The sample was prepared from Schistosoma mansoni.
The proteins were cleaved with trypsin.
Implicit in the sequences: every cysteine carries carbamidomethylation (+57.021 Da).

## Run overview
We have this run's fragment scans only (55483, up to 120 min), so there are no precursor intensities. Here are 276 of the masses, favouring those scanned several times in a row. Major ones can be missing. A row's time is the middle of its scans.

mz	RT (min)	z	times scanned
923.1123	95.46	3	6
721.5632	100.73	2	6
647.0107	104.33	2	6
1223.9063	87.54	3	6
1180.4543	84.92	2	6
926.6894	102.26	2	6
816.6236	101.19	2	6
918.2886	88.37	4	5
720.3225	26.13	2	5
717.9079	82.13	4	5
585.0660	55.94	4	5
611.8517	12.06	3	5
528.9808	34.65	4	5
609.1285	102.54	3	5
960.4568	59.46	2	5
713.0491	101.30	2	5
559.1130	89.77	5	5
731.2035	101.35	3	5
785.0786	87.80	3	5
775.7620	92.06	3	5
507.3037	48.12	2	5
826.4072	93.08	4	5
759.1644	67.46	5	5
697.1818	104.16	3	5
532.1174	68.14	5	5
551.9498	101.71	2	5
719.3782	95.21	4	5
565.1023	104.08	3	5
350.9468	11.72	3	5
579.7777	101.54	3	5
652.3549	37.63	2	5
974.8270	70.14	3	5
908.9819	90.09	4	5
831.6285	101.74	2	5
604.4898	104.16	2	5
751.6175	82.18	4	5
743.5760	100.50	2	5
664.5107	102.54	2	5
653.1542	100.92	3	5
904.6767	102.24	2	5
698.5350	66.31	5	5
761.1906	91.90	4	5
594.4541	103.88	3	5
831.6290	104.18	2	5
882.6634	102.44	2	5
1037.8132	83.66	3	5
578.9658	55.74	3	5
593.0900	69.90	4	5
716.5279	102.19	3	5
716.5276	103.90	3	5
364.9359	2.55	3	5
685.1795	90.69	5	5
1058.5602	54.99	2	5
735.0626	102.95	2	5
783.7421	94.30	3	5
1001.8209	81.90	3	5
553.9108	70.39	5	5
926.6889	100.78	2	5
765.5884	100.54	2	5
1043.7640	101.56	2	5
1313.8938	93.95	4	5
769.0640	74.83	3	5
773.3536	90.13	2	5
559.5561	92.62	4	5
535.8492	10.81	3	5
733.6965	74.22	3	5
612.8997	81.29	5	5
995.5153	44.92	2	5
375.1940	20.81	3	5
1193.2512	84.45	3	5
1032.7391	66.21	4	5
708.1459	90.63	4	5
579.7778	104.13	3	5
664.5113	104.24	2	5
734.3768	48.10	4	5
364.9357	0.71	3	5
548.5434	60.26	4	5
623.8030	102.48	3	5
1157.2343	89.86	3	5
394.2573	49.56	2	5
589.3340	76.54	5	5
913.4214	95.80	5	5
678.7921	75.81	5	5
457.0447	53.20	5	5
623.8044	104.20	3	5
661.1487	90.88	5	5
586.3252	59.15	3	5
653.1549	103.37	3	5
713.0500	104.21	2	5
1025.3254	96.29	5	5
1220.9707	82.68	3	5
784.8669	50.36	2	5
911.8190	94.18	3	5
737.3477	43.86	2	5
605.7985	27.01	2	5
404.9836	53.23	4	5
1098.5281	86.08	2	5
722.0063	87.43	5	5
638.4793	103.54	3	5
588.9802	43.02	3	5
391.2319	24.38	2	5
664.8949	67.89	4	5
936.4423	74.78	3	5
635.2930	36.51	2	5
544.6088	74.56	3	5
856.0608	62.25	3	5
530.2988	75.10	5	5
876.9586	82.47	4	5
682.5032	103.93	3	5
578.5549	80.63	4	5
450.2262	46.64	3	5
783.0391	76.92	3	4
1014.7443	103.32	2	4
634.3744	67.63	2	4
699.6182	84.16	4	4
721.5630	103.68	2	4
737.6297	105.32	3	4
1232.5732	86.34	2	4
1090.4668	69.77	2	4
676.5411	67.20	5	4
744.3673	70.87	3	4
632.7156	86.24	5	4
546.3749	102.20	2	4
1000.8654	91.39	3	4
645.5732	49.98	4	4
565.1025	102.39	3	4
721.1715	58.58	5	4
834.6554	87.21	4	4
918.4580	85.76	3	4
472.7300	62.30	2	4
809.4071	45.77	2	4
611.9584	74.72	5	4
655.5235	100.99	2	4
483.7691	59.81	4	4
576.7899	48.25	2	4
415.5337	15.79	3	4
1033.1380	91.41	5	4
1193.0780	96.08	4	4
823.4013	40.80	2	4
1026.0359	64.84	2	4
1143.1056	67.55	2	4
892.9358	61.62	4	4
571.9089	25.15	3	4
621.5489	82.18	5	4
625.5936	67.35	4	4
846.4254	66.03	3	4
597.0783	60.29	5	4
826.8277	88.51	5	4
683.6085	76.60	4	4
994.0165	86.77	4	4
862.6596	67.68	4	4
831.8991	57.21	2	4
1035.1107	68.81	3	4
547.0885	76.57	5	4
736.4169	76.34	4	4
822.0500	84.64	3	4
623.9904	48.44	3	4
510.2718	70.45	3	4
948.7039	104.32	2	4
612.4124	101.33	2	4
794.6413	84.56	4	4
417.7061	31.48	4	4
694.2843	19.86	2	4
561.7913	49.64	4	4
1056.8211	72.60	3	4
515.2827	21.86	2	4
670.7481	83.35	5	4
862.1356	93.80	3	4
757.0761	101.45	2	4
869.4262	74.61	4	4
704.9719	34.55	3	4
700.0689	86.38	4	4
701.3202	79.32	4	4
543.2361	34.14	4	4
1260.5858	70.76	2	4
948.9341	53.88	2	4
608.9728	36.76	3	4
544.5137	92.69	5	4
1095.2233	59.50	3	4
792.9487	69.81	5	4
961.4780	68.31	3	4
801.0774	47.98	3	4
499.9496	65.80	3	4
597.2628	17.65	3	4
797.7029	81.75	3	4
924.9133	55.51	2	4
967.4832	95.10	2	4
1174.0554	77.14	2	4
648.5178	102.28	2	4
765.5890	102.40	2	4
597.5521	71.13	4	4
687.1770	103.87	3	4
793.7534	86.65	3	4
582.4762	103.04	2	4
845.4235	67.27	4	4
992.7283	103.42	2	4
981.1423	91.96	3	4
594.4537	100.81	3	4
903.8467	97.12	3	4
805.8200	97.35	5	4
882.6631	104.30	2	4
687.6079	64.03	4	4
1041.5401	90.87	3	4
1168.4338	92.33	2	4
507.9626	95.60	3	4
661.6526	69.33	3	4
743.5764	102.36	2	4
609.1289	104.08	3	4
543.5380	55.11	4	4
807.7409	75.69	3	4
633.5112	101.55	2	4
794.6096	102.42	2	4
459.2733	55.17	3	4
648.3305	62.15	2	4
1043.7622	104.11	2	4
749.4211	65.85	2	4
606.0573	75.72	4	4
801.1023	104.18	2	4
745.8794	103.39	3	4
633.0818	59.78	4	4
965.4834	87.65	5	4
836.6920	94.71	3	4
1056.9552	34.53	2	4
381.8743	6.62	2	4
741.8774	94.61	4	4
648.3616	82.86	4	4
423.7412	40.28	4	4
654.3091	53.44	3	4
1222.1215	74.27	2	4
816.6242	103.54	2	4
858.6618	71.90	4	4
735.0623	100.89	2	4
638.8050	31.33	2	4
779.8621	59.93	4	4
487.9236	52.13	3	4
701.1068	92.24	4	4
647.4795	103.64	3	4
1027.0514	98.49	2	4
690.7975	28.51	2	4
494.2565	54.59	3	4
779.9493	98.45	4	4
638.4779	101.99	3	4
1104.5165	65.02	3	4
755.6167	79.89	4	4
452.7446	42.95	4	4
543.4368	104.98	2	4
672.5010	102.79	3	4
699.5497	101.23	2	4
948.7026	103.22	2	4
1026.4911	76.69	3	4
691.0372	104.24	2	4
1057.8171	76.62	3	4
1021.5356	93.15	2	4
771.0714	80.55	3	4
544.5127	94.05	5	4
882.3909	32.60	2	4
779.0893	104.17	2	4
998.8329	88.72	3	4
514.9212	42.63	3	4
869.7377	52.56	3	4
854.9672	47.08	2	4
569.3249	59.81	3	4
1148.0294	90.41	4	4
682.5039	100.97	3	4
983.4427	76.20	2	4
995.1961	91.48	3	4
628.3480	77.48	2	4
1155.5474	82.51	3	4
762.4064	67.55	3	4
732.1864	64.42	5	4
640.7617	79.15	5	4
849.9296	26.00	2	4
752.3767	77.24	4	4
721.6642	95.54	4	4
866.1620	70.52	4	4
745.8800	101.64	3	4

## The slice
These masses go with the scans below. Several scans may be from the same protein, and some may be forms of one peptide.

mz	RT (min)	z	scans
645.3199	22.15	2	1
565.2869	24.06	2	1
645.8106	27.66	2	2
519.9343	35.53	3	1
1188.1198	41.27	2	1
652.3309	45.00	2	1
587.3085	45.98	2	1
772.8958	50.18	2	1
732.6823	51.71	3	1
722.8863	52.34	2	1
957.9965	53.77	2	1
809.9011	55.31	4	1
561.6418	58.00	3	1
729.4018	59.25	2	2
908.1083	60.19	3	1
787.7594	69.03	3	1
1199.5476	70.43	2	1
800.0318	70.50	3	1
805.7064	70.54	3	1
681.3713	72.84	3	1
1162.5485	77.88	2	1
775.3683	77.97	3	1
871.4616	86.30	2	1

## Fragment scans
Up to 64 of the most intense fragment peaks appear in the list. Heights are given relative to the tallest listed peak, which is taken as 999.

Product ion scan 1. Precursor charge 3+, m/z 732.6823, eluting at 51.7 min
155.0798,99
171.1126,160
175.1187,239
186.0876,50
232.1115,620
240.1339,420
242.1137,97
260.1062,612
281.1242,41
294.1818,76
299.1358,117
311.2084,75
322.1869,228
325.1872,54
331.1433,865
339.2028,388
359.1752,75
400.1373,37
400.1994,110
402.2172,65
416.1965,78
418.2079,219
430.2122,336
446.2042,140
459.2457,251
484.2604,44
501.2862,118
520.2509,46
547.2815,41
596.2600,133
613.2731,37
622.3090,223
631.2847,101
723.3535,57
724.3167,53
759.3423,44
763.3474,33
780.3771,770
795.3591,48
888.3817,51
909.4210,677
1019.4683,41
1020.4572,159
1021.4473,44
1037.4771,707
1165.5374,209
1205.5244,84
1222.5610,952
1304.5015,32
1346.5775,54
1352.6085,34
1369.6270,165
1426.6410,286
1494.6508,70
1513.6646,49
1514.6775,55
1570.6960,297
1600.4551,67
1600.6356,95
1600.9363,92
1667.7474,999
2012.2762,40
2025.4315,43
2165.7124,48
Annotated peaks:
m/z 175.1187: y1 +R
m/z 322.1869: y2 +F
m/z 459.2457: y3 +H
m/z 622.3090: y4 +Y
m/z 723.3535: y5 +T
m/z 780.3771: y6 +G
m/z 909.4210: y7 +E
m/z 1037.4771: y8 +Q
m/z 1165.5374: y9 +Q
m/z 1222.5610: y10 +G
m/z 1369.6270: y11 +F
m/z 1426.6410: y12 +G
m/z 1570.6960: y14 +GS
m/z 1667.7474: y15 +P
m/z 171.1126: b2 +GI
m/z 331.1433: b3 +C
m/z 430.2122: b4 +V
m/z 763.3474: y6-NH3
m/z 446.2042: y7-H2O(2+)
m/z 1019.4683: y8-H2O
m/z 1020.4572: y8-NH3
m/z 1205.5244: y10-NH3
m/z 1352.6085: y11-NH3
m/z 402.2172: a4
m/z 155.0798: internal-PG
m/z 186.0876: internal-GQ
m/z 232.1115: internal-CV-CO
m/z 242.1137: internal-PGS
m/z 260.1062: internal-CV
m/z 299.1358: internal-PGSG
m/z 359.1752: internal-CVV
Assignment: GICVVPGSGFGQQEGTYHFR, 0.99
From: alanine transaminase (G4VPX8)

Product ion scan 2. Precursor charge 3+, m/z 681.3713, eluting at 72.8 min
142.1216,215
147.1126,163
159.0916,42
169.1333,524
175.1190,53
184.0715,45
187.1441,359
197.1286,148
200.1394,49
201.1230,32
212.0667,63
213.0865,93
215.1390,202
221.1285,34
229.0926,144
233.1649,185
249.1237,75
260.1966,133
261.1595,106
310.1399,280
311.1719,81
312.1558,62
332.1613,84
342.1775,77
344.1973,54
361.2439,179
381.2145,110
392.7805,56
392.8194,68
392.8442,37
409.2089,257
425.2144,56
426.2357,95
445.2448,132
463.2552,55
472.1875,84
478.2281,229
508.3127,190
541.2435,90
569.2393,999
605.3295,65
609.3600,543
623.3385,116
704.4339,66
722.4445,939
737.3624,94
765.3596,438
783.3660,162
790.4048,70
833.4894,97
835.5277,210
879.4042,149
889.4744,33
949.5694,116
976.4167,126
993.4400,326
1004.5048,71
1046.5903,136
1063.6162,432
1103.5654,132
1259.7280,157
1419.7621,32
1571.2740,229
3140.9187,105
Annotated peaks:
m/z 147.1126: y1 +K
m/z 260.1966: y2 +I
m/z 361.2439: y3 +T
m/z 508.3127: y4 +F
m/z 609.3600: y5 +T
m/z 722.4445: y6 +L
m/z 835.5277: y7 +L
m/z 949.5694: y8 +N
m/z 1063.6162: y9 +N
m/z 1259.7280: y11 +PV
m/z 1419.7621: y12 +C
m/z 215.1390: b2 +IT
m/z 623.3385: b6
m/z 783.3660: b7 +C
m/z 704.4339: y6-H2O
m/z 1046.5903: y9-NH3
m/z 197.1286: b2-H2O
m/z 605.3295: b6-H2O
m/z 765.3596: b7-H2O
m/z 187.1441: a2
m/z 213.0865: internal-PD
m/z 221.1285: internal-TF-CO
m/z 229.0926: internal-NN
m/z 249.1237: internal-TF
m/z 310.1399: internal-PPD
m/z 311.1719: internal-PVN
m/z 312.1558: internal-PDV
m/z 342.1775: internal-NNL
m/z 409.2089: internal-PPDV
m/z 425.2144: internal-PVNN
m/z 463.2552: internal-LTFT
m/z 472.1875: internal-PDVC
m/z 569.2393: internal-PPDVC
Assignment: ITPPDVCPVNNLLTFTIK, 0.99
From: Epidermal growth factor receptor kinase substrate eps8-related protein (A0A5K4ED01)

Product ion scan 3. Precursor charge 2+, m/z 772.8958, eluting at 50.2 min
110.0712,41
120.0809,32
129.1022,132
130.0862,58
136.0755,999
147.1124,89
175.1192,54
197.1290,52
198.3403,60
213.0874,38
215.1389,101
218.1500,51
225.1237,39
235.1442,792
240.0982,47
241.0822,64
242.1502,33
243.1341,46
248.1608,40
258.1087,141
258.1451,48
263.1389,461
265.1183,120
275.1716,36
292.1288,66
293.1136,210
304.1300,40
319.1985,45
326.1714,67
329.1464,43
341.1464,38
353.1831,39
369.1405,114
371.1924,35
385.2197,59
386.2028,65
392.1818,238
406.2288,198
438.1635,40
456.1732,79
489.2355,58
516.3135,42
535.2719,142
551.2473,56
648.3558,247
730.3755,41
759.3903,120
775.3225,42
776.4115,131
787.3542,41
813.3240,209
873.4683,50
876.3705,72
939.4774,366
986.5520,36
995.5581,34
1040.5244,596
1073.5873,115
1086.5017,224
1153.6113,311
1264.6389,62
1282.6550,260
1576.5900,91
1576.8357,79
Annotated peaks:
m/z 147.1124: y1 +K
m/z 218.1500: y2 +A
m/z 319.1985: y3 +T
m/z 406.2288: y4 +S
m/z 535.2719: y5 +E
m/z 648.3558: y6 +L
m/z 776.4115: y7 +Q
m/z 939.4774: y8 +Y
m/z 1040.5244: y9 +T
m/z 1153.6113: y10 +L
m/z 1282.6550: y11 +E
m/z 263.1389: b2 +VY
m/z 392.1818: b3 +E
m/z 129.1022: y1-H2O
m/z 130.0862: y1-NH3
m/z 759.3903: y7-NH3
m/z 1264.6389: y11-H2O
m/z 235.1442: a2
m/z 197.1290: internal-LT-H2O
m/z 215.1389: internal-LT
m/z 225.1237: internal-EL-H2O
m/z 242.1502: internal-QL
m/z 243.1341: internal-EL
m/z 265.1183: internal-TY
m/z 292.1288: internal-YQ
m/z 293.1136: internal-YE
m/z 353.1831: internal-QLE-H2O
m/z 371.1924: internal-QLE
m/z 136.0755: Y immonium
Assignment: VYELTYQLESTAK, 0.99
From: Centromere protein F (A0A3Q0KEB6)

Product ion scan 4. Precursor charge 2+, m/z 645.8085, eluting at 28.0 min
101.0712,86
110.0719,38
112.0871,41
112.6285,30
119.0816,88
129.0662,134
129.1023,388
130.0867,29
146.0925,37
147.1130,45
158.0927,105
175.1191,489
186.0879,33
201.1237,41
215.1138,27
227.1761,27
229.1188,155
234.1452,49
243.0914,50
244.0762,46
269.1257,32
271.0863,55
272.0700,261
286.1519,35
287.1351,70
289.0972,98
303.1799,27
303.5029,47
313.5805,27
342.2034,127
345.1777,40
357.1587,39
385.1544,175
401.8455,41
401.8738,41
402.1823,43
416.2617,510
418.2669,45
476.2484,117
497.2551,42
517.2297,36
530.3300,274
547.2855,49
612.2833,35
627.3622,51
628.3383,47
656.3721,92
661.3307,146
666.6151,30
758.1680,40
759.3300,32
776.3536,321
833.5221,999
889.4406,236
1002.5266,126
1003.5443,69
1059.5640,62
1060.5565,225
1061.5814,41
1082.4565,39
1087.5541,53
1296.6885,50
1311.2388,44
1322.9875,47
Annotated peaks:
m/z 147.1130: y1 +K
m/z 234.1452: y2 +S
m/z 476.2484: y4 +NQ
m/z 547.2855: y5 +A
m/z 661.3307: y6 +N
m/z 776.3536: y7 +D
m/z 889.4406: y8 +L
m/z 1002.5266: y9 +L
m/z 289.0972: b2 +QC
m/z 402.1823: b3 +L
m/z 129.1023: y1-H2O
m/z 130.0867: y1-NH3
m/z 345.1777: y3-NH3
m/z 759.3300: y7-NH3
m/z 271.0863: b2-H2O
m/z 272.0700: b2-NH3
m/z 385.1544: b3-NH3
m/z 497.2551: b4-H2O
m/z 612.2833: b5-H2O
m/z 101.0712: a1
m/z 342.2034: internal-LLD
Assignment: QCLLDNANQSK, 0.99
From: Centromere protein F (A0A3Q0KEB6)

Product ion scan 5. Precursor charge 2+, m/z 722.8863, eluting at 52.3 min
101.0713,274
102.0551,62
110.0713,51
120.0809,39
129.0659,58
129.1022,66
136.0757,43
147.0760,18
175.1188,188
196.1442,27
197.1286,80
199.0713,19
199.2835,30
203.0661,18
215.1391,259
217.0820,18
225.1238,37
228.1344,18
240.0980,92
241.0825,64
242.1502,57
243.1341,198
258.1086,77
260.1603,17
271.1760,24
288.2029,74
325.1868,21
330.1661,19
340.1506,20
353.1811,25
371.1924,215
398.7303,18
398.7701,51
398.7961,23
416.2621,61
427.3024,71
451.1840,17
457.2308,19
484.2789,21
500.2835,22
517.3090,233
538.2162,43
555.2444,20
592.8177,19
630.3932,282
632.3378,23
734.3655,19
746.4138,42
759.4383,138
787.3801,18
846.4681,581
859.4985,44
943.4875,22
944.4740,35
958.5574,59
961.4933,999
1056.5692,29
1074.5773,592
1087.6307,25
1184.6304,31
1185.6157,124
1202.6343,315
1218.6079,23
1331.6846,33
Annotated peaks:
m/z 175.1188: y1 +R
m/z 288.2029: y2 +L
m/z 416.2621: y3 +Q
m/z 517.3090: y4 +T
m/z 630.3932: y5 +L
m/z 759.4383: y6 +E
m/z 846.4681: y7 +S
m/z 961.4933: y8 +D
m/z 1074.5773: y9 +L
m/z 1202.6343: y10 +Q
m/z 1331.6846: y11 +E
m/z 243.1341: b2 +IE
m/z 371.1924: b3 +Q
m/z 484.2789: b4 +L
m/z 271.1760: y2-NH3
m/z 500.2835: y4-NH3
m/z 943.4875: y8-H2O
m/z 944.4740: y8-NH3
m/z 1056.5692: y9-H2O
m/z 1184.6304: y10-H2O
m/z 1185.6157: y10-NH3
m/z 592.8177: y10-H2O(2+)
m/z 225.1238: b2-H2O
m/z 353.1811: b3-H2O
m/z 215.1391: a2
m/z 199.0713: internal-SE-H2O
m/z 203.0661: internal-DS
m/z 217.0820: internal-SE
m/z 240.0980: internal-EQ-H2O
m/z 242.1502: internal-QL
m/z 258.1086: internal-EQ
m/z 330.1661: internal-SEL
m/z 101.0713: Q immonium
m/z 102.0551: E immonium
Assignment: IEQLDSELTQLR, 0.99
From: Centromere protein F (A0A3Q0KEB6)

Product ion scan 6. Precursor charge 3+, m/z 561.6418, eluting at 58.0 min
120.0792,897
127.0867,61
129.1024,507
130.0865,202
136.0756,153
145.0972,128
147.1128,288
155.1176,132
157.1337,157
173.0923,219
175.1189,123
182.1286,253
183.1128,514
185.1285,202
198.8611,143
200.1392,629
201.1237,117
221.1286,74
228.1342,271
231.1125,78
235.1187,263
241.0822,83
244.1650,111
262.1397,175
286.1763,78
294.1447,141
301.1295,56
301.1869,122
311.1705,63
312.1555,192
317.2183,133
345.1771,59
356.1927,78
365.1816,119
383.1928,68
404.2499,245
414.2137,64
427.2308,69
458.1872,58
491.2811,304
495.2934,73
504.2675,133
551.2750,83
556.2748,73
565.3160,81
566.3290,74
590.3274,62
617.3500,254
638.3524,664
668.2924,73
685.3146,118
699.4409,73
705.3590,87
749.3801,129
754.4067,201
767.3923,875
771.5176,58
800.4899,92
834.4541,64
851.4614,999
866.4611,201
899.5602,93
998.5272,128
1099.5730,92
Annotated peaks:
m/z 147.1128: y1 +K
m/z 262.1397: y2 +D
m/z 504.2675: y4 +LE
m/z 617.3500: y5 +L
m/z 754.4067: y6 +H
m/z 851.4614: y7 +P
m/z 998.5272: y8 +F
m/z 1099.5730: y9 +T
m/z 228.1342: b2 +QV
m/z 590.3274: b11(2+)
m/z 129.1024: y1-H2O
m/z 130.0865: y1-NH3
m/z 311.1705: b3-H2O
m/z 312.1555: b3-NH3
m/z 383.1928: b4-NH3
m/z 495.2934: b5-H2O
m/z 566.3290: b6-H2O
m/z 638.3524: b12-NH3(2+)
m/z 200.1392: a2
m/z 301.1869: a3
m/z 145.0972: internal-TA-CO
m/z 157.1337: internal-AL-CO
m/z 173.0923: internal-TA
m/z 183.1128: internal-VT-H2O
m/z 185.1285: internal-AL
m/z 201.1237: internal-VT
m/z 235.1187: internal-PH
m/z 286.1763: internal-TAL
m/z 705.3590: internal-PHLLED
m/z 120.0792: F immonium
Assignment: QVTALATFPHLLEDK, 0.99
From: alanine transaminase (G4VPX8)
Apparently also in the isolation window: NIQAEEMVEFSSGLK (3+, m/z 561.27): y3 317.2183, b3 356.1927, y4 404.2499, b4 427.2308, y5 491.2811, b5 556.2748, b6 685.3146, y7 767.3923, y8 866.4611

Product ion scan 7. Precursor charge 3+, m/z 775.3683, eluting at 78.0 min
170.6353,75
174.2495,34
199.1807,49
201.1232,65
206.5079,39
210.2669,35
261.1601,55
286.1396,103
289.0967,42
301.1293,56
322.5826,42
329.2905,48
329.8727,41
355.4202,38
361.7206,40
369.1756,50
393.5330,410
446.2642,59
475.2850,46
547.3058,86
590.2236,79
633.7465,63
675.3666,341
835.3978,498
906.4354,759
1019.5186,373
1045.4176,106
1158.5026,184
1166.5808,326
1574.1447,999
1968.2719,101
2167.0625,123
Annotated peaks:
m/z 446.2642: y4
m/z 547.3058: y5 +T
m/z 675.3666: y7 +GA
m/z 835.3978: y8 +C
m/z 906.4354: y9 +A
m/z 1019.5186: y10 +L
m/z 1166.5808: y11 +F
m/z 286.1396: b3 +DGI
m/z 1045.4176: b9
m/z 1158.5026: b10 +I
m/z 261.1601: internal-IF
m/z 289.0967: internal-ACG
m/z 301.1293: internal-NW
Assignment: DGIESNWENIFLACGATEAVK, 0.90
From: alanine transaminase (G4VPX8)

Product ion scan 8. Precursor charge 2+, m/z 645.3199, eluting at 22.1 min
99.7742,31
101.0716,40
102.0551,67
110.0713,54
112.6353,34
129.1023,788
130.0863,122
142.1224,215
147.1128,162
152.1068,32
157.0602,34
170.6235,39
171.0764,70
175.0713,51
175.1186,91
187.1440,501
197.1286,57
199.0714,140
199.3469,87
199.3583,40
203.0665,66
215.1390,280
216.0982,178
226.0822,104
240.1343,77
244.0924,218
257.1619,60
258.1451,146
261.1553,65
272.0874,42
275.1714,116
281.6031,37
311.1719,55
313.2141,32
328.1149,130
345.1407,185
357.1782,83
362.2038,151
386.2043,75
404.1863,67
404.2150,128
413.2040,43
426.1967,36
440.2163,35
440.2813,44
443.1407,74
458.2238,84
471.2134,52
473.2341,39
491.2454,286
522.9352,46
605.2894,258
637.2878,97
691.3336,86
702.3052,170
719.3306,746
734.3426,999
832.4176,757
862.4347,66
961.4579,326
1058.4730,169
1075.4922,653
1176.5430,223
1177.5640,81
Annotated peaks:
m/z 147.1128: y1 +K
m/z 275.1714: y2 +Q
m/z 404.2150: y3 +E
m/z 491.2454: y4 +S
m/z 605.2894: y5 +N
m/z 719.3306: y6 +N
m/z 832.4176: y7 +L
m/z 961.4579: y8 +E
m/z 1075.4922: y9 +N
m/z 1176.5430: y10 +T
m/z 215.1390: b2 +IT
m/z 458.2238: b4 +NE
m/z 129.1023: y1-H2O
m/z 130.0863: y1-NH3
m/z 257.1619: y2-H2O
m/z 258.1451: y2-NH3
m/z 386.2043: y3-H2O
m/z 473.2341: y4-H2O
m/z 702.3052: y6-NH3
m/z 1058.4730: y9-NH3
m/z 197.1286: b2-H2O
m/z 311.1719: b3-H2O
m/z 440.2163: b4-H2O
m/z 187.1440: a2
m/z 216.0982: internal-TN
m/z 226.0822: internal-NE-H2O
m/z 244.0924: internal-NE
m/z 345.1407: internal-TNE
m/z 357.1782: internal-NEL
m/z 101.0716: Q immonium
m/z 102.0551: E immonium
Assignment: ITNELNNSEQK, 0.99
From: Centromere protein F (A0A3Q0KEB6)

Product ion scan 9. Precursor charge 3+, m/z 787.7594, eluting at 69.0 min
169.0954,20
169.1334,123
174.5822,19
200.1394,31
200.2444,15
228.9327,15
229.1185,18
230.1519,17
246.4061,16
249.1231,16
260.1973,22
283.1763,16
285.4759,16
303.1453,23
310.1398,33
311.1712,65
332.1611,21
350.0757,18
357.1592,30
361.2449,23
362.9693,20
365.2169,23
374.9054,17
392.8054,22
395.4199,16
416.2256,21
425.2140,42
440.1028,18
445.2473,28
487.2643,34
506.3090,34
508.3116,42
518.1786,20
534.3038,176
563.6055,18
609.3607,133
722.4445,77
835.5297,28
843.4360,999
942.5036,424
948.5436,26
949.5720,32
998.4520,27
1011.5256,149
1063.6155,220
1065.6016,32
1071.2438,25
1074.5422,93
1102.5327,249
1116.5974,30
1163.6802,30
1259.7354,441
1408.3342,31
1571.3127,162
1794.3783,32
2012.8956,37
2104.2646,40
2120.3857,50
Relative to scan 2, the neutral mass is about 319.16 Da heavier. Recurring here: scan 2's y3, y4, y5, y6, y7, y8, y9 and y11. Shifted by that mass: scan 2's b2 to 534.3038 (b4 here), b6 to 942.5036 (b8 here), b7 to 1102.5327 (b9 here).
Annotated peaks:
m/z 260.1973: y2 +IK
m/z 361.2449: y3 +T
m/z 508.3116: y4 +F
m/z 609.3607: y5 +T
m/z 722.4445: y6 +L
m/z 835.5297: y7 +L
m/z 949.5720: y8 +N
m/z 1063.6155: y9 +N
m/z 1259.7354: y11 +PV
m/z 534.3038: b4
m/z 843.4360: b7 +PPD
m/z 942.5036: b8 +V
m/z 1102.5327: b9 +C
m/z 303.1453: b2-NH3
m/z 416.2256: b3-NH3
m/z 506.3090: a4
m/z 1074.5422: a9
m/z 249.1231: internal-TF
m/z 310.1398: internal-PPD
m/z 311.1712: internal-PVN
m/z 357.1592: internal-VCP
m/z 425.2140: internal-PVNN
Assignment: YRITPPDVCPVNNLLTFTIK, 0.99
From: Epidermal growth factor receptor kinase substrate eps8-related protein (A0A5K4ED01)

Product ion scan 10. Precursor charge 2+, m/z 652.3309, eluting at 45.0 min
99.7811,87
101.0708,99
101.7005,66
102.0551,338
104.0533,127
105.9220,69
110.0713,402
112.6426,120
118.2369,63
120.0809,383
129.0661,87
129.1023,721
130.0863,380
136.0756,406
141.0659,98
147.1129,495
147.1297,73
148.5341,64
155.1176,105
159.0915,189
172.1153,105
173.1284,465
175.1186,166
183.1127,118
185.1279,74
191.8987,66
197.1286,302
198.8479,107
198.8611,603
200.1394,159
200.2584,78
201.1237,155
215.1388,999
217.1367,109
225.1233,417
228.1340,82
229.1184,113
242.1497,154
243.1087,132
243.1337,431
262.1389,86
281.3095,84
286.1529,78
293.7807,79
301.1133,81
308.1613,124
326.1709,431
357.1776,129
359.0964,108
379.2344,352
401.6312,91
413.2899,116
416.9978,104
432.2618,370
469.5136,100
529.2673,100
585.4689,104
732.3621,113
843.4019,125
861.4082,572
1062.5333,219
Annotated peaks:
m/z 147.1129: y1 +K
m/z 432.2618: y3 +WV
m/z 732.3621: y6 +NGE
m/z 861.4082: y7 +E
m/z 243.1337: b2 +EL
m/z 129.1023: y1-H2O
m/z 130.0863: y1-NH3
m/z 843.4019: y7-H2O
m/z 225.1233: b2-H2O
m/z 326.1709: b3-H2O
m/z 102.0551: a1
m/z 215.1388: a2
m/z 301.1133: internal-ENG
m/z 159.0915: W immonium
Assignment: ELTVENGEWVK, 0.99
From: Epidermal growth factor receptor kinase substrate eps8-related protein (A0A5K4ED01)

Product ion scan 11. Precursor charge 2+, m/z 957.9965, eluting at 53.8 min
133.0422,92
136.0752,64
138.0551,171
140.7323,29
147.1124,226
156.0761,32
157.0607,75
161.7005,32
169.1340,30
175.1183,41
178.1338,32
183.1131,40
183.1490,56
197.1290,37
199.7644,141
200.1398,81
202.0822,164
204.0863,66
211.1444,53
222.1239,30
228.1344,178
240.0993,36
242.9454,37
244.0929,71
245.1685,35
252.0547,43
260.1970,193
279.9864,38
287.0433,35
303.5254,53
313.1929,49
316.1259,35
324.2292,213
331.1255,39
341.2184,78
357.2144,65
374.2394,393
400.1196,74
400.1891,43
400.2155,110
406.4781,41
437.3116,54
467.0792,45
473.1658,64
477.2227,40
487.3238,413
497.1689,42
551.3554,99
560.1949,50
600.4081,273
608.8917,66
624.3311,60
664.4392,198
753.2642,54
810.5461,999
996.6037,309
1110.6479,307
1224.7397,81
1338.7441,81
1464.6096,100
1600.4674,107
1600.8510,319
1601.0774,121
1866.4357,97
Annotated peaks:
m/z 147.1124: y1 +K
m/z 260.1970: y2 +I
m/z 374.2394: y3 +N
m/z 487.3238: y4 +I
m/z 600.4081: y5 +I
m/z 810.5461: y7 +PI
m/z 996.6037: y9 +GE
m/z 1110.6479: y10 +N
m/z 357.2144: y3-NH3
m/z 157.0607: b2-H2O
m/z 244.0929: b3-H2O
m/z 473.1658: b5-NH3
m/z 560.1949: b6-NH3
m/z 183.1490: internal-PI-CO
m/z 200.1398: internal-LN-CO
m/z 202.0822: internal-SN
m/z 211.1444: internal-PI
m/z 228.1344: internal-LN
m/z 316.1259: internal-SNN
m/z 324.2292: internal-PII
m/z 341.2184: internal-IIN
m/z 437.3116: internal-PIII
m/z 551.3554: internal-PIIIN
m/z 664.4392: internal-PIIINI
Assignment: SSSNNSDLNGEPIIINIK, 0.99
From: Centromere protein F (A0A3Q0KEB6)

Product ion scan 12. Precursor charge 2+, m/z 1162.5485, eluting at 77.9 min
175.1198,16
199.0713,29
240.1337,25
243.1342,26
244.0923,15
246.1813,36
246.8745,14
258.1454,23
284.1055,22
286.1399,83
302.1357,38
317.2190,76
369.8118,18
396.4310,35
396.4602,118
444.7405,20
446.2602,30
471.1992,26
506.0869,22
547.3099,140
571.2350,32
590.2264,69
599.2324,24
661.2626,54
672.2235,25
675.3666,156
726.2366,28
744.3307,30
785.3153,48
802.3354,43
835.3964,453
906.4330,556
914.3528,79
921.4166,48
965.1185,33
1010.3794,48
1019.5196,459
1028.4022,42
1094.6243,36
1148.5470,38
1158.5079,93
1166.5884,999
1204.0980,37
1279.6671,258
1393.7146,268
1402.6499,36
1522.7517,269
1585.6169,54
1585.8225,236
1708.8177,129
The same neutral mass as scan 7, at another charge and at about the same time. Recurring here: scan 7's b10, y4, y5, y7, y8, y9, y10 and y11.
Annotated peaks:
m/z 246.1813: y2 +VK
m/z 317.2190: y3 +A
m/z 446.2602: y4 +E
m/z 547.3099: y5 +T
m/z 675.3666: y7 +GA
m/z 835.3964: y8 +C
m/z 906.4330: y9 +A
m/z 1019.5196: y10 +L
m/z 1166.5884: y11 +F
m/z 1279.6671: y12 +I
m/z 1393.7146: y13 +N
m/z 1522.7517: y14 +E
m/z 286.1399: b3 +DGI
m/z 802.3354: b7
m/z 1158.5079: b10 +ENI
m/z 599.2324: b6-NH3
m/z 785.3153: b7-NH3
m/z 914.3528: b8-NH3
m/z 1028.4022: b9-NH3
m/z 258.1454: a3
m/z 243.1342: internal-IE
m/z 244.0923: internal-EN
m/z 302.1357: internal-ATE
Assignment: DGIESNWENIFLACGATEAVK, 0.99
From: alanine transaminase (G4VPX8)

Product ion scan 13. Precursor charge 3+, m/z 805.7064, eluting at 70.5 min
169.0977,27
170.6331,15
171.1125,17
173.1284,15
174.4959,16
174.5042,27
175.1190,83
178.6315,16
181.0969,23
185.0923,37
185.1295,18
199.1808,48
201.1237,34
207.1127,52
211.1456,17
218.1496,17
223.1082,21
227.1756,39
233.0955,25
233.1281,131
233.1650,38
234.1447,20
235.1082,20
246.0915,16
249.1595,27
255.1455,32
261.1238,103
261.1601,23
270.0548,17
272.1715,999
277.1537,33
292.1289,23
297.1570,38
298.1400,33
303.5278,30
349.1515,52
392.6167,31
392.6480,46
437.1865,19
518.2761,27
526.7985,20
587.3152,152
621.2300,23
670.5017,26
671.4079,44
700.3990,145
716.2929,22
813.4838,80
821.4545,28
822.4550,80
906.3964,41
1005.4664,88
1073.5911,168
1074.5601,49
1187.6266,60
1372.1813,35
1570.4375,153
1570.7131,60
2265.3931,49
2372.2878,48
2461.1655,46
Annotated peaks:
m/z 175.1190: y1 +R
m/z 272.1715: y2 +P
m/z 587.3152: y5 +LSD
m/z 700.3990: y6 +I
m/z 813.4838: y7 +L
m/z 1073.5911: y9 +PY
m/z 235.1082: b2 +SF
m/z 349.1515: b3 +N
m/z 255.1455: y2-NH3
m/z 207.1127: a2
m/z 173.1284: internal-SI-CO
m/z 199.1808: internal-LI-CO
m/z 201.1237: internal-SI
m/z 227.1756: internal-LI
m/z 233.1281: internal-PY-CO
m/z 249.1595: internal-YL-CO
m/z 261.1238: internal-PY
m/z 277.1537: internal-YL
Assignment: SFNM[+15.9949]SIDDNDGEPYLILSDPR selected as M+1, 0.85
From: Epidermal growth factor receptor kinase substrate eps8-related protein (A0A5K4ED01)

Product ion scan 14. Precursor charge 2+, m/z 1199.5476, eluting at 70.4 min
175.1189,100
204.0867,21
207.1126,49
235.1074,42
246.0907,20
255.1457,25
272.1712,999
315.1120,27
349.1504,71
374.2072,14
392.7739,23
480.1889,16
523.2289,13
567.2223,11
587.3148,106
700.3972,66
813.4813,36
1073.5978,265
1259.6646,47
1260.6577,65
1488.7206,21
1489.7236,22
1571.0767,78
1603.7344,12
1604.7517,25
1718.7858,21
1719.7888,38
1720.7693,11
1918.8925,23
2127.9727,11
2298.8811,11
Annotated peaks:
m/z 175.1189: y1 +R
m/z 272.1712: y2 +P
m/z 587.3148: y5 +LSD
m/z 700.3972: y6 +I
m/z 813.4813: y7 +L
m/z 1073.5978: y9 +PY
m/z 1259.6646: y11 +GE
m/z 1488.7206: y13 +ND
m/z 1718.7858: y15 +DD
m/z 1918.8925: y17 +SI
m/z 235.1074: b2 +SF
m/z 349.1504: b3 +N
m/z 480.1889: b4 +M
m/z 567.2223: b5 +S
m/z 255.1457: y2-NH3
m/z 207.1126: a2
m/z 246.0907: internal-NM
m/z 374.2072: internal-PYL
m/z 1260.6577: y11 M+1
m/z 1489.7236: y13 M+1
m/z 1719.7888: y15 M+1
Assignment: SFNMSIDDNDGEPYLILSDPR, 0.99
From: Epidermal growth factor receptor kinase substrate eps8-related protein (A0A5K4ED01)

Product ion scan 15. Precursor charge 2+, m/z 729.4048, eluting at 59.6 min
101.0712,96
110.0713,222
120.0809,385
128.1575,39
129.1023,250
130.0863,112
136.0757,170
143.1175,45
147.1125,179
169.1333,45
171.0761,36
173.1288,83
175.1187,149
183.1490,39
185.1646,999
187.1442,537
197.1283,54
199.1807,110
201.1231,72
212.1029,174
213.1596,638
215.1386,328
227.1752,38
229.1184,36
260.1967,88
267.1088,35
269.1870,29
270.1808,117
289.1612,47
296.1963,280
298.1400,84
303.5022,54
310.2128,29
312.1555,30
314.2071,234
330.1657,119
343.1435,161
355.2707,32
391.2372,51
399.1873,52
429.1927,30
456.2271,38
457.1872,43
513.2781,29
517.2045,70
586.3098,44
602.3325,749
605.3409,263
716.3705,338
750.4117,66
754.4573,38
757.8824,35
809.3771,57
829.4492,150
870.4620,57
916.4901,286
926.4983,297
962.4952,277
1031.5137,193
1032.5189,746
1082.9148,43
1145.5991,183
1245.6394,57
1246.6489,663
Annotated peaks:
m/z 147.1125: y1 +K
m/z 260.1967: y2 +I
m/z 391.2372: y3 +M
m/z 602.3325: y5 +PN
m/z 716.3705: y6 +N
m/z 829.4492: y7 +I
m/z 916.4901: y8 +S
m/z 1031.5137: y9 +D
m/z 1245.6394: y11 +TL
m/z 213.1596: b2 +VL
m/z 314.2071: b3 +T
m/z 129.1023: y1-H2O
m/z 130.0863: y1-NH3
m/z 296.1963: b3-H2O
m/z 185.1646: a2
m/z 312.1555: internal-TLD-H2O
m/z 330.1657: internal-TLD
m/z 343.1435: internal-PNM
m/z 456.2271: internal-PNMI
m/z 457.1872: internal-NPNM
Assignment: VLTLDSINPNMIK, 0.99
From: alanine transaminase (G4VPX8)

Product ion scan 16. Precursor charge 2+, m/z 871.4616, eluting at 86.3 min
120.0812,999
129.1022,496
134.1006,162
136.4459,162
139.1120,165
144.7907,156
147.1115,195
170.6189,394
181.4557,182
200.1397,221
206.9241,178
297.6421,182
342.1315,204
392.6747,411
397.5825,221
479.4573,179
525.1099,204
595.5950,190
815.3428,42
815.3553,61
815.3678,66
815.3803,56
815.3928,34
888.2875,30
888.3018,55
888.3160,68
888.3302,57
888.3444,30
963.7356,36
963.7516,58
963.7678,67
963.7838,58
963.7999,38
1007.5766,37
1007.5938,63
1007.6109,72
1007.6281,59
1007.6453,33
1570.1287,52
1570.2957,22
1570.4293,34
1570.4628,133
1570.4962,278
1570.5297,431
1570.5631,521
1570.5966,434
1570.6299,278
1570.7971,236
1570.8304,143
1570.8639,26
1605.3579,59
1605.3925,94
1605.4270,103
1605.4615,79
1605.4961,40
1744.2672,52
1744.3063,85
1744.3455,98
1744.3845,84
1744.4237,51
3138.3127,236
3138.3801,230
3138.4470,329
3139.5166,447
Annotated peaks: no assignments
Assignment: no reliable match

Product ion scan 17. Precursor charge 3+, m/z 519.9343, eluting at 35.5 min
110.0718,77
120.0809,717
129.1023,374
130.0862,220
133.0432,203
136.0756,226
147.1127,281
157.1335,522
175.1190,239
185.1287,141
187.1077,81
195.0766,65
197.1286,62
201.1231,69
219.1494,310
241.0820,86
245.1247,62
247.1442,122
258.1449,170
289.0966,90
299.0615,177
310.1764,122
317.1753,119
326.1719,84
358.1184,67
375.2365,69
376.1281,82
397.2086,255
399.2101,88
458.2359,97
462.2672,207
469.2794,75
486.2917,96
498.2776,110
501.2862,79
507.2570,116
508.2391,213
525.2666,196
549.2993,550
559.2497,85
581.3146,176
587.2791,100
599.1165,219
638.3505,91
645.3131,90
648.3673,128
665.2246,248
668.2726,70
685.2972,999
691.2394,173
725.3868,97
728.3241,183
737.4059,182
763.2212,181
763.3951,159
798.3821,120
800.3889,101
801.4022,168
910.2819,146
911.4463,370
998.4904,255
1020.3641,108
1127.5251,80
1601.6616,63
Annotated peaks:
m/z 147.1127: y1 +K
m/z 458.2359: y4 +HSS
m/z 587.2791: y5 +E
m/z 800.3889: y7 +NV
m/z 998.4904: y9 +PT
m/z 1127.5251: y10 +E
m/z 185.1287: b2 +AI
m/z 129.1023: y1-H2O
m/z 130.0862: y1-NH3
m/z 157.1335: a2
m/z 326.1719: internal-VEP
m/z 110.0718: H immonium
m/z 120.0809: F immonium
Assignment: AIFVEPTNVEHSSK, 0.99
From: Centromere protein F (A0A3Q0KEB6)
Apparently also in the isolation window: LAQDSGWGVM[+15.9949]VSHR (3+, m/z 520.25): y1 175.1190, y3 399.2101, y4 498.2776, y5 645.3131, y7 801.4022

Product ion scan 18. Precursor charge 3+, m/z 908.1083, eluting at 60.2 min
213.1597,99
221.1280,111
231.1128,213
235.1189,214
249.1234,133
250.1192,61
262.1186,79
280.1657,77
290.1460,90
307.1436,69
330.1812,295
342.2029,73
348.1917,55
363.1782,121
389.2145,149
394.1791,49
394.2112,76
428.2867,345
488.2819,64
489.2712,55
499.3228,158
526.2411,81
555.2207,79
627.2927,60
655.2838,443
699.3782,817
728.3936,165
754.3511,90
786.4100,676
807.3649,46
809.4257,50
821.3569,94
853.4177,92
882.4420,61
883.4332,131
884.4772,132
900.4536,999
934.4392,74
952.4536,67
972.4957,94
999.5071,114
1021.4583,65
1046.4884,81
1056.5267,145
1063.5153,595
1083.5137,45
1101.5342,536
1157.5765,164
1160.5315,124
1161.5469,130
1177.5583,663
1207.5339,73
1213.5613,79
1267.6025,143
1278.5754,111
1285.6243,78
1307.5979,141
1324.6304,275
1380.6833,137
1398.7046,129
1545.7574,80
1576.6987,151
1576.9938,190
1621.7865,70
Annotated peaks:
m/z 290.1460: y2 +DR
m/z 389.2145: y3 +V
m/z 488.2819: y4 +V
m/z 699.3782: y6 +PN
m/z 786.4100: y7 +S
m/z 900.4536: y8 +N
m/z 1063.5153: y9 +Y
m/z 1177.5583: y10 +N
m/z 1324.6304: y11 +F
m/z 1621.7865: y14 +PSL
m/z 249.1234: b2 +FT
m/z 348.1917: b3 +V
m/z 809.4257: b7
m/z 972.4957: b8 +Y
m/z 1101.5342: b9 +E
m/z 1285.6243: b11 +PS
m/z 1398.7046: b12 +L
m/z 882.4420: y8-H2O
m/z 883.4332: y8-NH3
m/z 1046.4884: y9-NH3
m/z 1160.5315: y10-NH3
m/z 1307.5979: y11-NH3
m/z 231.1128: b2-H2O
m/z 330.1812: b3-H2O
m/z 1267.6025: b11-H2O
m/z 1380.6833: b12-H2O
m/z 221.1280: a2
m/z 235.1189: internal-PH
m/z 262.1186: internal-FN
m/z 363.1782: internal-PHQ
m/z 526.2411: internal-PHQY
m/z 655.2838: internal-PHQYE
Assignment: FTVVPHQYEPSLFNYNSPNVVDR, 0.90
From: Epidermal growth factor receptor kinase substrate eps8-related protein (A0A5K4ED01)
Apparently also in the isolation window: IVEFLQEDGEVSAM[+15.9949]TGDGVNDAPALK (3+, m/z 907.77): b2 213.1597, b3 342.2029, y4 428.2867, b4 489.2712, y5 499.3228, y7 728.3936, y9 884.4772, y10 999.5071, y11 1056.5267, y12 1157.5765

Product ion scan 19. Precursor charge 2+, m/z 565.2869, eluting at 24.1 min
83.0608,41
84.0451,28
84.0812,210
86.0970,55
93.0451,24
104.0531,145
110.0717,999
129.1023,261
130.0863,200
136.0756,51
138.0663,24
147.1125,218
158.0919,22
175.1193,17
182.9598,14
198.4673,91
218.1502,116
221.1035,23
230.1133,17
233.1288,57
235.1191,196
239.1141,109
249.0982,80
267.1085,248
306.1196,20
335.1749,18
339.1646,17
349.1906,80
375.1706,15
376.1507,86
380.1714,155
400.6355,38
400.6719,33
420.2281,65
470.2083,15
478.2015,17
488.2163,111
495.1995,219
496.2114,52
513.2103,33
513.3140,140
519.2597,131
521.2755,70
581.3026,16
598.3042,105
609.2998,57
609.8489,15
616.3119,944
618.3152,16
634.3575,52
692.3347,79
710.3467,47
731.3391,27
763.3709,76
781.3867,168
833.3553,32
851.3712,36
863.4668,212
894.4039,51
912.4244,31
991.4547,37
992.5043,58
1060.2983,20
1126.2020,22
Annotated peaks:
m/z 147.1125: y1 +K
m/z 218.1502: y2 +A
m/z 349.1906: y3 +M
m/z 420.2281: y4 +A
m/z 521.2755: y5 +T
m/z 634.3575: y6 +L
m/z 863.4668: y8 +TQ
m/z 992.5043: y9 +E
m/z 267.1085: b2 +HE
m/z 496.2114: b4 +TQ
m/z 609.2998: b5 +L
m/z 710.3467: b6 +T
m/z 781.3867: b7 +A
m/z 912.4244: b8 +M
m/z 129.1023: y1-H2O
m/z 130.0863: y1-NH3
m/z 249.0982: b2-H2O
m/z 478.2015: b4-H2O
m/z 692.3347: b6-H2O
m/z 763.3709: b7-H2O
m/z 239.1141: a2
m/z 581.3026: a5
m/z 230.1133: internal-TQ
m/z 375.1706: internal-TAMA
m/z 84.0451: E-H2O immonium
m/z 84.0812: K-NH3 immonium
m/z 86.0970: L/I immonium
m/z 104.0531: M immonium
m/z 110.0717: H immonium
Assignment: HETQLTAMAK, 0.99
From: Centromere protein F (A0A3Q0KEB6)
Apparently also in the isolation window: HPYDPPSGMK (2+, m/z 564.76): b2 235.1191, y3 335.1749, b4 513.2103, y5 519.2597, y6 616.3119, y7 731.3391, b8 851.3712, y8 894.4039, y9 991.4547

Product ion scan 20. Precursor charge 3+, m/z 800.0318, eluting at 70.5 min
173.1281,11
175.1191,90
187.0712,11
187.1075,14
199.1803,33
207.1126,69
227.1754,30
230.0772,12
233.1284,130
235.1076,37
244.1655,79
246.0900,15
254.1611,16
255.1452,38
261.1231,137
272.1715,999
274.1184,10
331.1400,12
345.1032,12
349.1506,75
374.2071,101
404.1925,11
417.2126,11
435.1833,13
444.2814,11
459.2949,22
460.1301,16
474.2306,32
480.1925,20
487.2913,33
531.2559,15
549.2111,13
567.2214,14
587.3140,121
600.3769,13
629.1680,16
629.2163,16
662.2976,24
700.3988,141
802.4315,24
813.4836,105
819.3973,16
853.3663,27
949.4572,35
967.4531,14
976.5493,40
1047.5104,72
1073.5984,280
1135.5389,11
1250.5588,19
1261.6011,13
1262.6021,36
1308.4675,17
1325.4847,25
Same neutral mass as scan 14, at another charge and at about the same time. Shared peaks include scan 14's b4, b5, y1, y2, y5, y6, y7 and y9.
Annotated peaks:
m/z 175.1191: y1 +R
m/z 272.1715: y2 +P
m/z 474.2306: y4 +SD
m/z 587.3140: y5 +L
m/z 700.3988: y6 +I
m/z 813.4836: y7 +L
m/z 976.5493: y8 +Y
m/z 1073.5984: y9 +P
m/z 235.1076: b2 +SF
m/z 349.1506: b3 +N
m/z 480.1925: b4 +M
m/z 567.2214: b5 +S
m/z 1325.4847: b12
m/z 254.1611: y2-H2O
m/z 255.1452: y2-NH3
m/z 331.1400: b3-H2O
m/z 549.2111: b5-H2O
m/z 662.2976: b6-H2O
m/z 1308.4675: b12-NH3
m/z 207.1126: a2
m/z 187.0712: internal-GE
m/z 199.1803: internal-LI-CO
m/z 227.1754: internal-LI
m/z 230.0772: internal-DN
m/z 233.1284: internal-PY-CO
m/z 246.0900: internal-NM
m/z 261.1231: internal-PY
m/z 345.1032: internal-DDN
m/z 374.2071: internal-PYL
m/z 460.1301: internal-DDND
m/z 487.2913: internal-PYLI
m/z 600.3769: internal-PYLIL
Assignment: SFNMSIDDNDGEPYLILSDPR, 0.99
From: Epidermal growth factor receptor kinase substrate eps8-related protein (A0A5K4ED01)
Apparently also in the isolation window: KGSINFDGLDVDWDENFSLPK (3+, m/z 799.38): y2 244.1655, y4 444.2814, b8 819.3973, y8 949.4572, b10 1047.5104, y9 1135.5389, b12 1261.6011

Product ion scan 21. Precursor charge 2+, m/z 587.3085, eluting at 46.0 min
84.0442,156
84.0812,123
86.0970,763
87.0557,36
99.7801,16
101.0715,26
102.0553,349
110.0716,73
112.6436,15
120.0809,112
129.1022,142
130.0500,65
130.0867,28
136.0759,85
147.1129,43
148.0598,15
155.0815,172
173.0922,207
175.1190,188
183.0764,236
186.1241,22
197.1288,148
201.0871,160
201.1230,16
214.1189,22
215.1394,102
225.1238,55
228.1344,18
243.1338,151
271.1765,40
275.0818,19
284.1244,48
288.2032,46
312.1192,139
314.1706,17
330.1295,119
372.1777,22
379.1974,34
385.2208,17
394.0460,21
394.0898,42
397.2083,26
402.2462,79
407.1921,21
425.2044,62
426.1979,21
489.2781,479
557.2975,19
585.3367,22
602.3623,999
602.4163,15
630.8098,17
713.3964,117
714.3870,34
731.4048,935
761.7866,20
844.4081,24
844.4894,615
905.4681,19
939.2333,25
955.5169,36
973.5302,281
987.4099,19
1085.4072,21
Annotated peaks:
m/z 175.1190: y1 +R
m/z 288.2032: y2 +L
m/z 402.2462: y3 +N
m/z 489.2781: y4 +S
m/z 602.3623: y5 +L
m/z 731.4048: y6 +E
m/z 844.4894: y7 +L
m/z 973.5302: y8 +E
m/z 201.0871: b2 +EA
m/z 330.1295: b3 +E
m/z 271.1765: y2-NH3
m/z 385.2208: y3-NH3
m/z 585.3367: y5-NH3
m/z 713.3964: y6-H2O
m/z 955.5169: y8-H2O
m/z 183.0764: b2-H2O
m/z 312.1192: b3-H2O
m/z 425.2044: b4-H2O
m/z 102.0553: a1
m/z 173.0922: a2
m/z 201.1230: internal-LS
m/z 215.1394: internal-EL-CO
m/z 225.1238: internal-EL-H2O
m/z 228.1344: internal-NL
m/z 243.1338: internal-EL
m/z 314.1706: internal-AEL
m/z 372.1777: internal-ELE
m/z 84.0442: E-H2O immonium
m/z 86.0970: L/I immonium
m/z 87.0557: N immonium
Assignment: EAELELSNLR, 0.99
From: Centromere protein F (A0A3Q0KEB6)

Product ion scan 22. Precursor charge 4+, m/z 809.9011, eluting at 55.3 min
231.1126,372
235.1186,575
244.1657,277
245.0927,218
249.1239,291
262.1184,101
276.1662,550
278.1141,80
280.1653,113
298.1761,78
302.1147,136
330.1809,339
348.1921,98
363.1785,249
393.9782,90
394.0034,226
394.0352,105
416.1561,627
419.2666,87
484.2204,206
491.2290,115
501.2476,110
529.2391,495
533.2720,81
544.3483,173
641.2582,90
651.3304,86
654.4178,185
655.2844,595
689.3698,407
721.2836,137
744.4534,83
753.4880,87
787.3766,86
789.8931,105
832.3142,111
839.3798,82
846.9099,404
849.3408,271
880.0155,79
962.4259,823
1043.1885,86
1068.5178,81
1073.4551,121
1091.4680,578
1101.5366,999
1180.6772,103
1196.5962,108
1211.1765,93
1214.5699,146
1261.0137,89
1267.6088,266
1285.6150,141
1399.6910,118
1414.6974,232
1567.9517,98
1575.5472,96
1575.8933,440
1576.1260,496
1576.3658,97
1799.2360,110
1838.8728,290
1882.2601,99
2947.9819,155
Relative to scan 18, this peptide measures about 514.27 Da heavier. Shared peaks include that scan's b2, b3, b9 and b11. Moved by the same mass: that scan's y8 to 1414.6974 (y12 here), y11 to 1838.8728 (y15 here).
Annotated peaks:
m/z 276.1662: y2 +TR
m/z 533.2720: y4 +QE
m/z 689.3698: y5 +R
m/z 1414.6974: y12
m/z 1838.8728: y15 +FNY
m/z 651.3304: y16(3+) +L
m/z 1068.5178: y18(2+) +PS
m/z 1214.5699: y20(2+) +YE
m/z 249.1239: b2 +FT
m/z 348.1921: b3 +V
m/z 1101.5366: b9
m/z 1285.6150: b11 +PS
m/z 787.3766: y6-NH3
m/z 1196.5962: y10-NH3
m/z 231.1126: b2-H2O
m/z 330.1809: b3-H2O
m/z 1267.6088: b11-H2O
m/z 280.1653: internal-PSL-H2O
m/z 298.1761: internal-PSL
m/z 363.1785: internal-PHQ
m/z 529.2391: internal-DRQE
m/z 655.2844: internal-PHQYE
Assignment: FTVVPHQYEPSLFNYNSPNVVDRQETR, 0.90
From: Epidermal growth factor receptor kinase substrate eps8-related protein (A0A5K4ED01)

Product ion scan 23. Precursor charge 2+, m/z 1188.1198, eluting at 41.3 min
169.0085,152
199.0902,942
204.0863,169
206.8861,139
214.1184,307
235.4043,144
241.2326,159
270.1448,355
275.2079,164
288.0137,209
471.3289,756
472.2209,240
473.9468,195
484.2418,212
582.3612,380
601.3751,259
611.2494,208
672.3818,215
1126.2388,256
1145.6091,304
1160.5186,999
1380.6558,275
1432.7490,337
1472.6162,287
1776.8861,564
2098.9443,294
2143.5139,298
Annotated peaks:
m/z 275.2079: y2 +KK
m/z 471.3289: y4 +PV
m/z 1145.6091: y10
m/z 1432.7490: b14
m/z 582.3612: y5-H2O
m/z 270.1448: b3-H2O
m/z 484.2418: b5-NH3
Assignment: ISSVNVNQTSSLTTEVDEPVKK, 0.60
From: Epidermal growth factor receptor kinase substrate eps8-related protein (A0A5K4ED01), if the peptide is right

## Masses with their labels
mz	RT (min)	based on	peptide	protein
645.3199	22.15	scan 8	ITNELNNSEQK	Centromere protein F (A0A3Q0KEB6)
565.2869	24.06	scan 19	HETQLTAMAK	Centromere protein F (A0A3Q0KEB6)
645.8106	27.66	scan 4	QCLLDNANQSK	Centromere protein F (A0A3Q0KEB6)
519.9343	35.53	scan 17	AIFVEPTNVEHSSK	Centromere protein F (A0A3Q0KEB6)
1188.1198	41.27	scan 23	ISSVNVNQTSSLTTEVDEPVKK (uncertain)	Epidermal growth factor receptor kinase substrate eps8-related protein (A0A5K4ED01), if the peptide is right
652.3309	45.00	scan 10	ELTVENGEWVK	Epidermal growth factor receptor kinase substrate eps8-related protein (A0A5K4ED01)
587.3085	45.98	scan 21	EAELELSNLR	Centromere protein F (A0A3Q0KEB6)
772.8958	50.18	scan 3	VYELTYQLESTAK	Centromere protein F (A0A3Q0KEB6)
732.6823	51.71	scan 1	GICVVPGSGFGQQEGTYHFR	alanine transaminase (G4VPX8)
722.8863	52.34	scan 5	IEQLDSELTQLR	Centromere protein F (A0A3Q0KEB6)
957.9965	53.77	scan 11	SSSNNSDLNGEPIIINIK	Centromere protein F (A0A3Q0KEB6)
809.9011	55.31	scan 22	FTVVPHQYEPSLFNYNSPNVVDRQETR	Epidermal growth factor receptor kinase substrate eps8-related protein (A0A5K4ED01)
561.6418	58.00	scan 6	QVTALATFPHLLEDK	alanine transaminase (G4VPX8)
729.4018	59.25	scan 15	VLTLDSINPNMIK	alanine transaminase (G4VPX8)
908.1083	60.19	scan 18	FTVVPHQYEPSLFNYNSPNVVDR	Epidermal growth factor receptor kinase substrate eps8-related protein (A0A5K4ED01)
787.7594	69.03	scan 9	YRITPPDVCPVNNLLTFTIK	Epidermal growth factor receptor kinase substrate eps8-related protein (A0A5K4ED01)
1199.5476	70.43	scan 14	SFNMSIDDNDGEPYLILSDPR	Epidermal growth factor receptor kinase substrate eps8-related protein (A0A5K4ED01)
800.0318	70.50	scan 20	SFNMSIDDNDGEPYLILSDPR	Epidermal growth factor receptor kinase substrate eps8-related protein (A0A5K4ED01)
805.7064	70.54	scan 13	SFNM[+15.9949]SIDDNDGEPYLILSDPR selected as M+1	Epidermal growth factor receptor kinase substrate eps8-related protein (A0A5K4ED01)
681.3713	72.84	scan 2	ITPPDVCPVNNLLTFTIK	Epidermal growth factor receptor kinase substrate eps8-related protein (A0A5K4ED01)
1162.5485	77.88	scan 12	DGIESNWENIFLACGATEAVK	alanine transaminase (G4VPX8)
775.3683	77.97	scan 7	DGIESNWENIFLACGATEAVK	alanine transaminase (G4VPX8)
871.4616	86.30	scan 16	unlabelled	-

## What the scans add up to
- Scans 1, 6, 7, 12 and 15: 4 peptides of alanine transaminase (G4VPX8). These scans cover residues 4-16, 68-82, 128-148 and 433-452 of its 481 residues.
- Scans 2, 9, 10, 13, 14, 18, 20 and 22: 6 peptides of Epidermal growth factor receptor kinase substrate eps8-related protein (A0A5K4ED01). These scans cover residues 50-70, 89-108, 384-410 and 448-458 of its 490 residues. Scan 23 may belong here too.
- Scans 3, 4, 5, 8, 11, 17, 19 and 21: 8 peptides of Centromere protein F (A0A3Q0KEB6). These scans cover residues 216-229, 361-370, 376-385, 423-434, 540-550 and 574-615 of its 784 residues.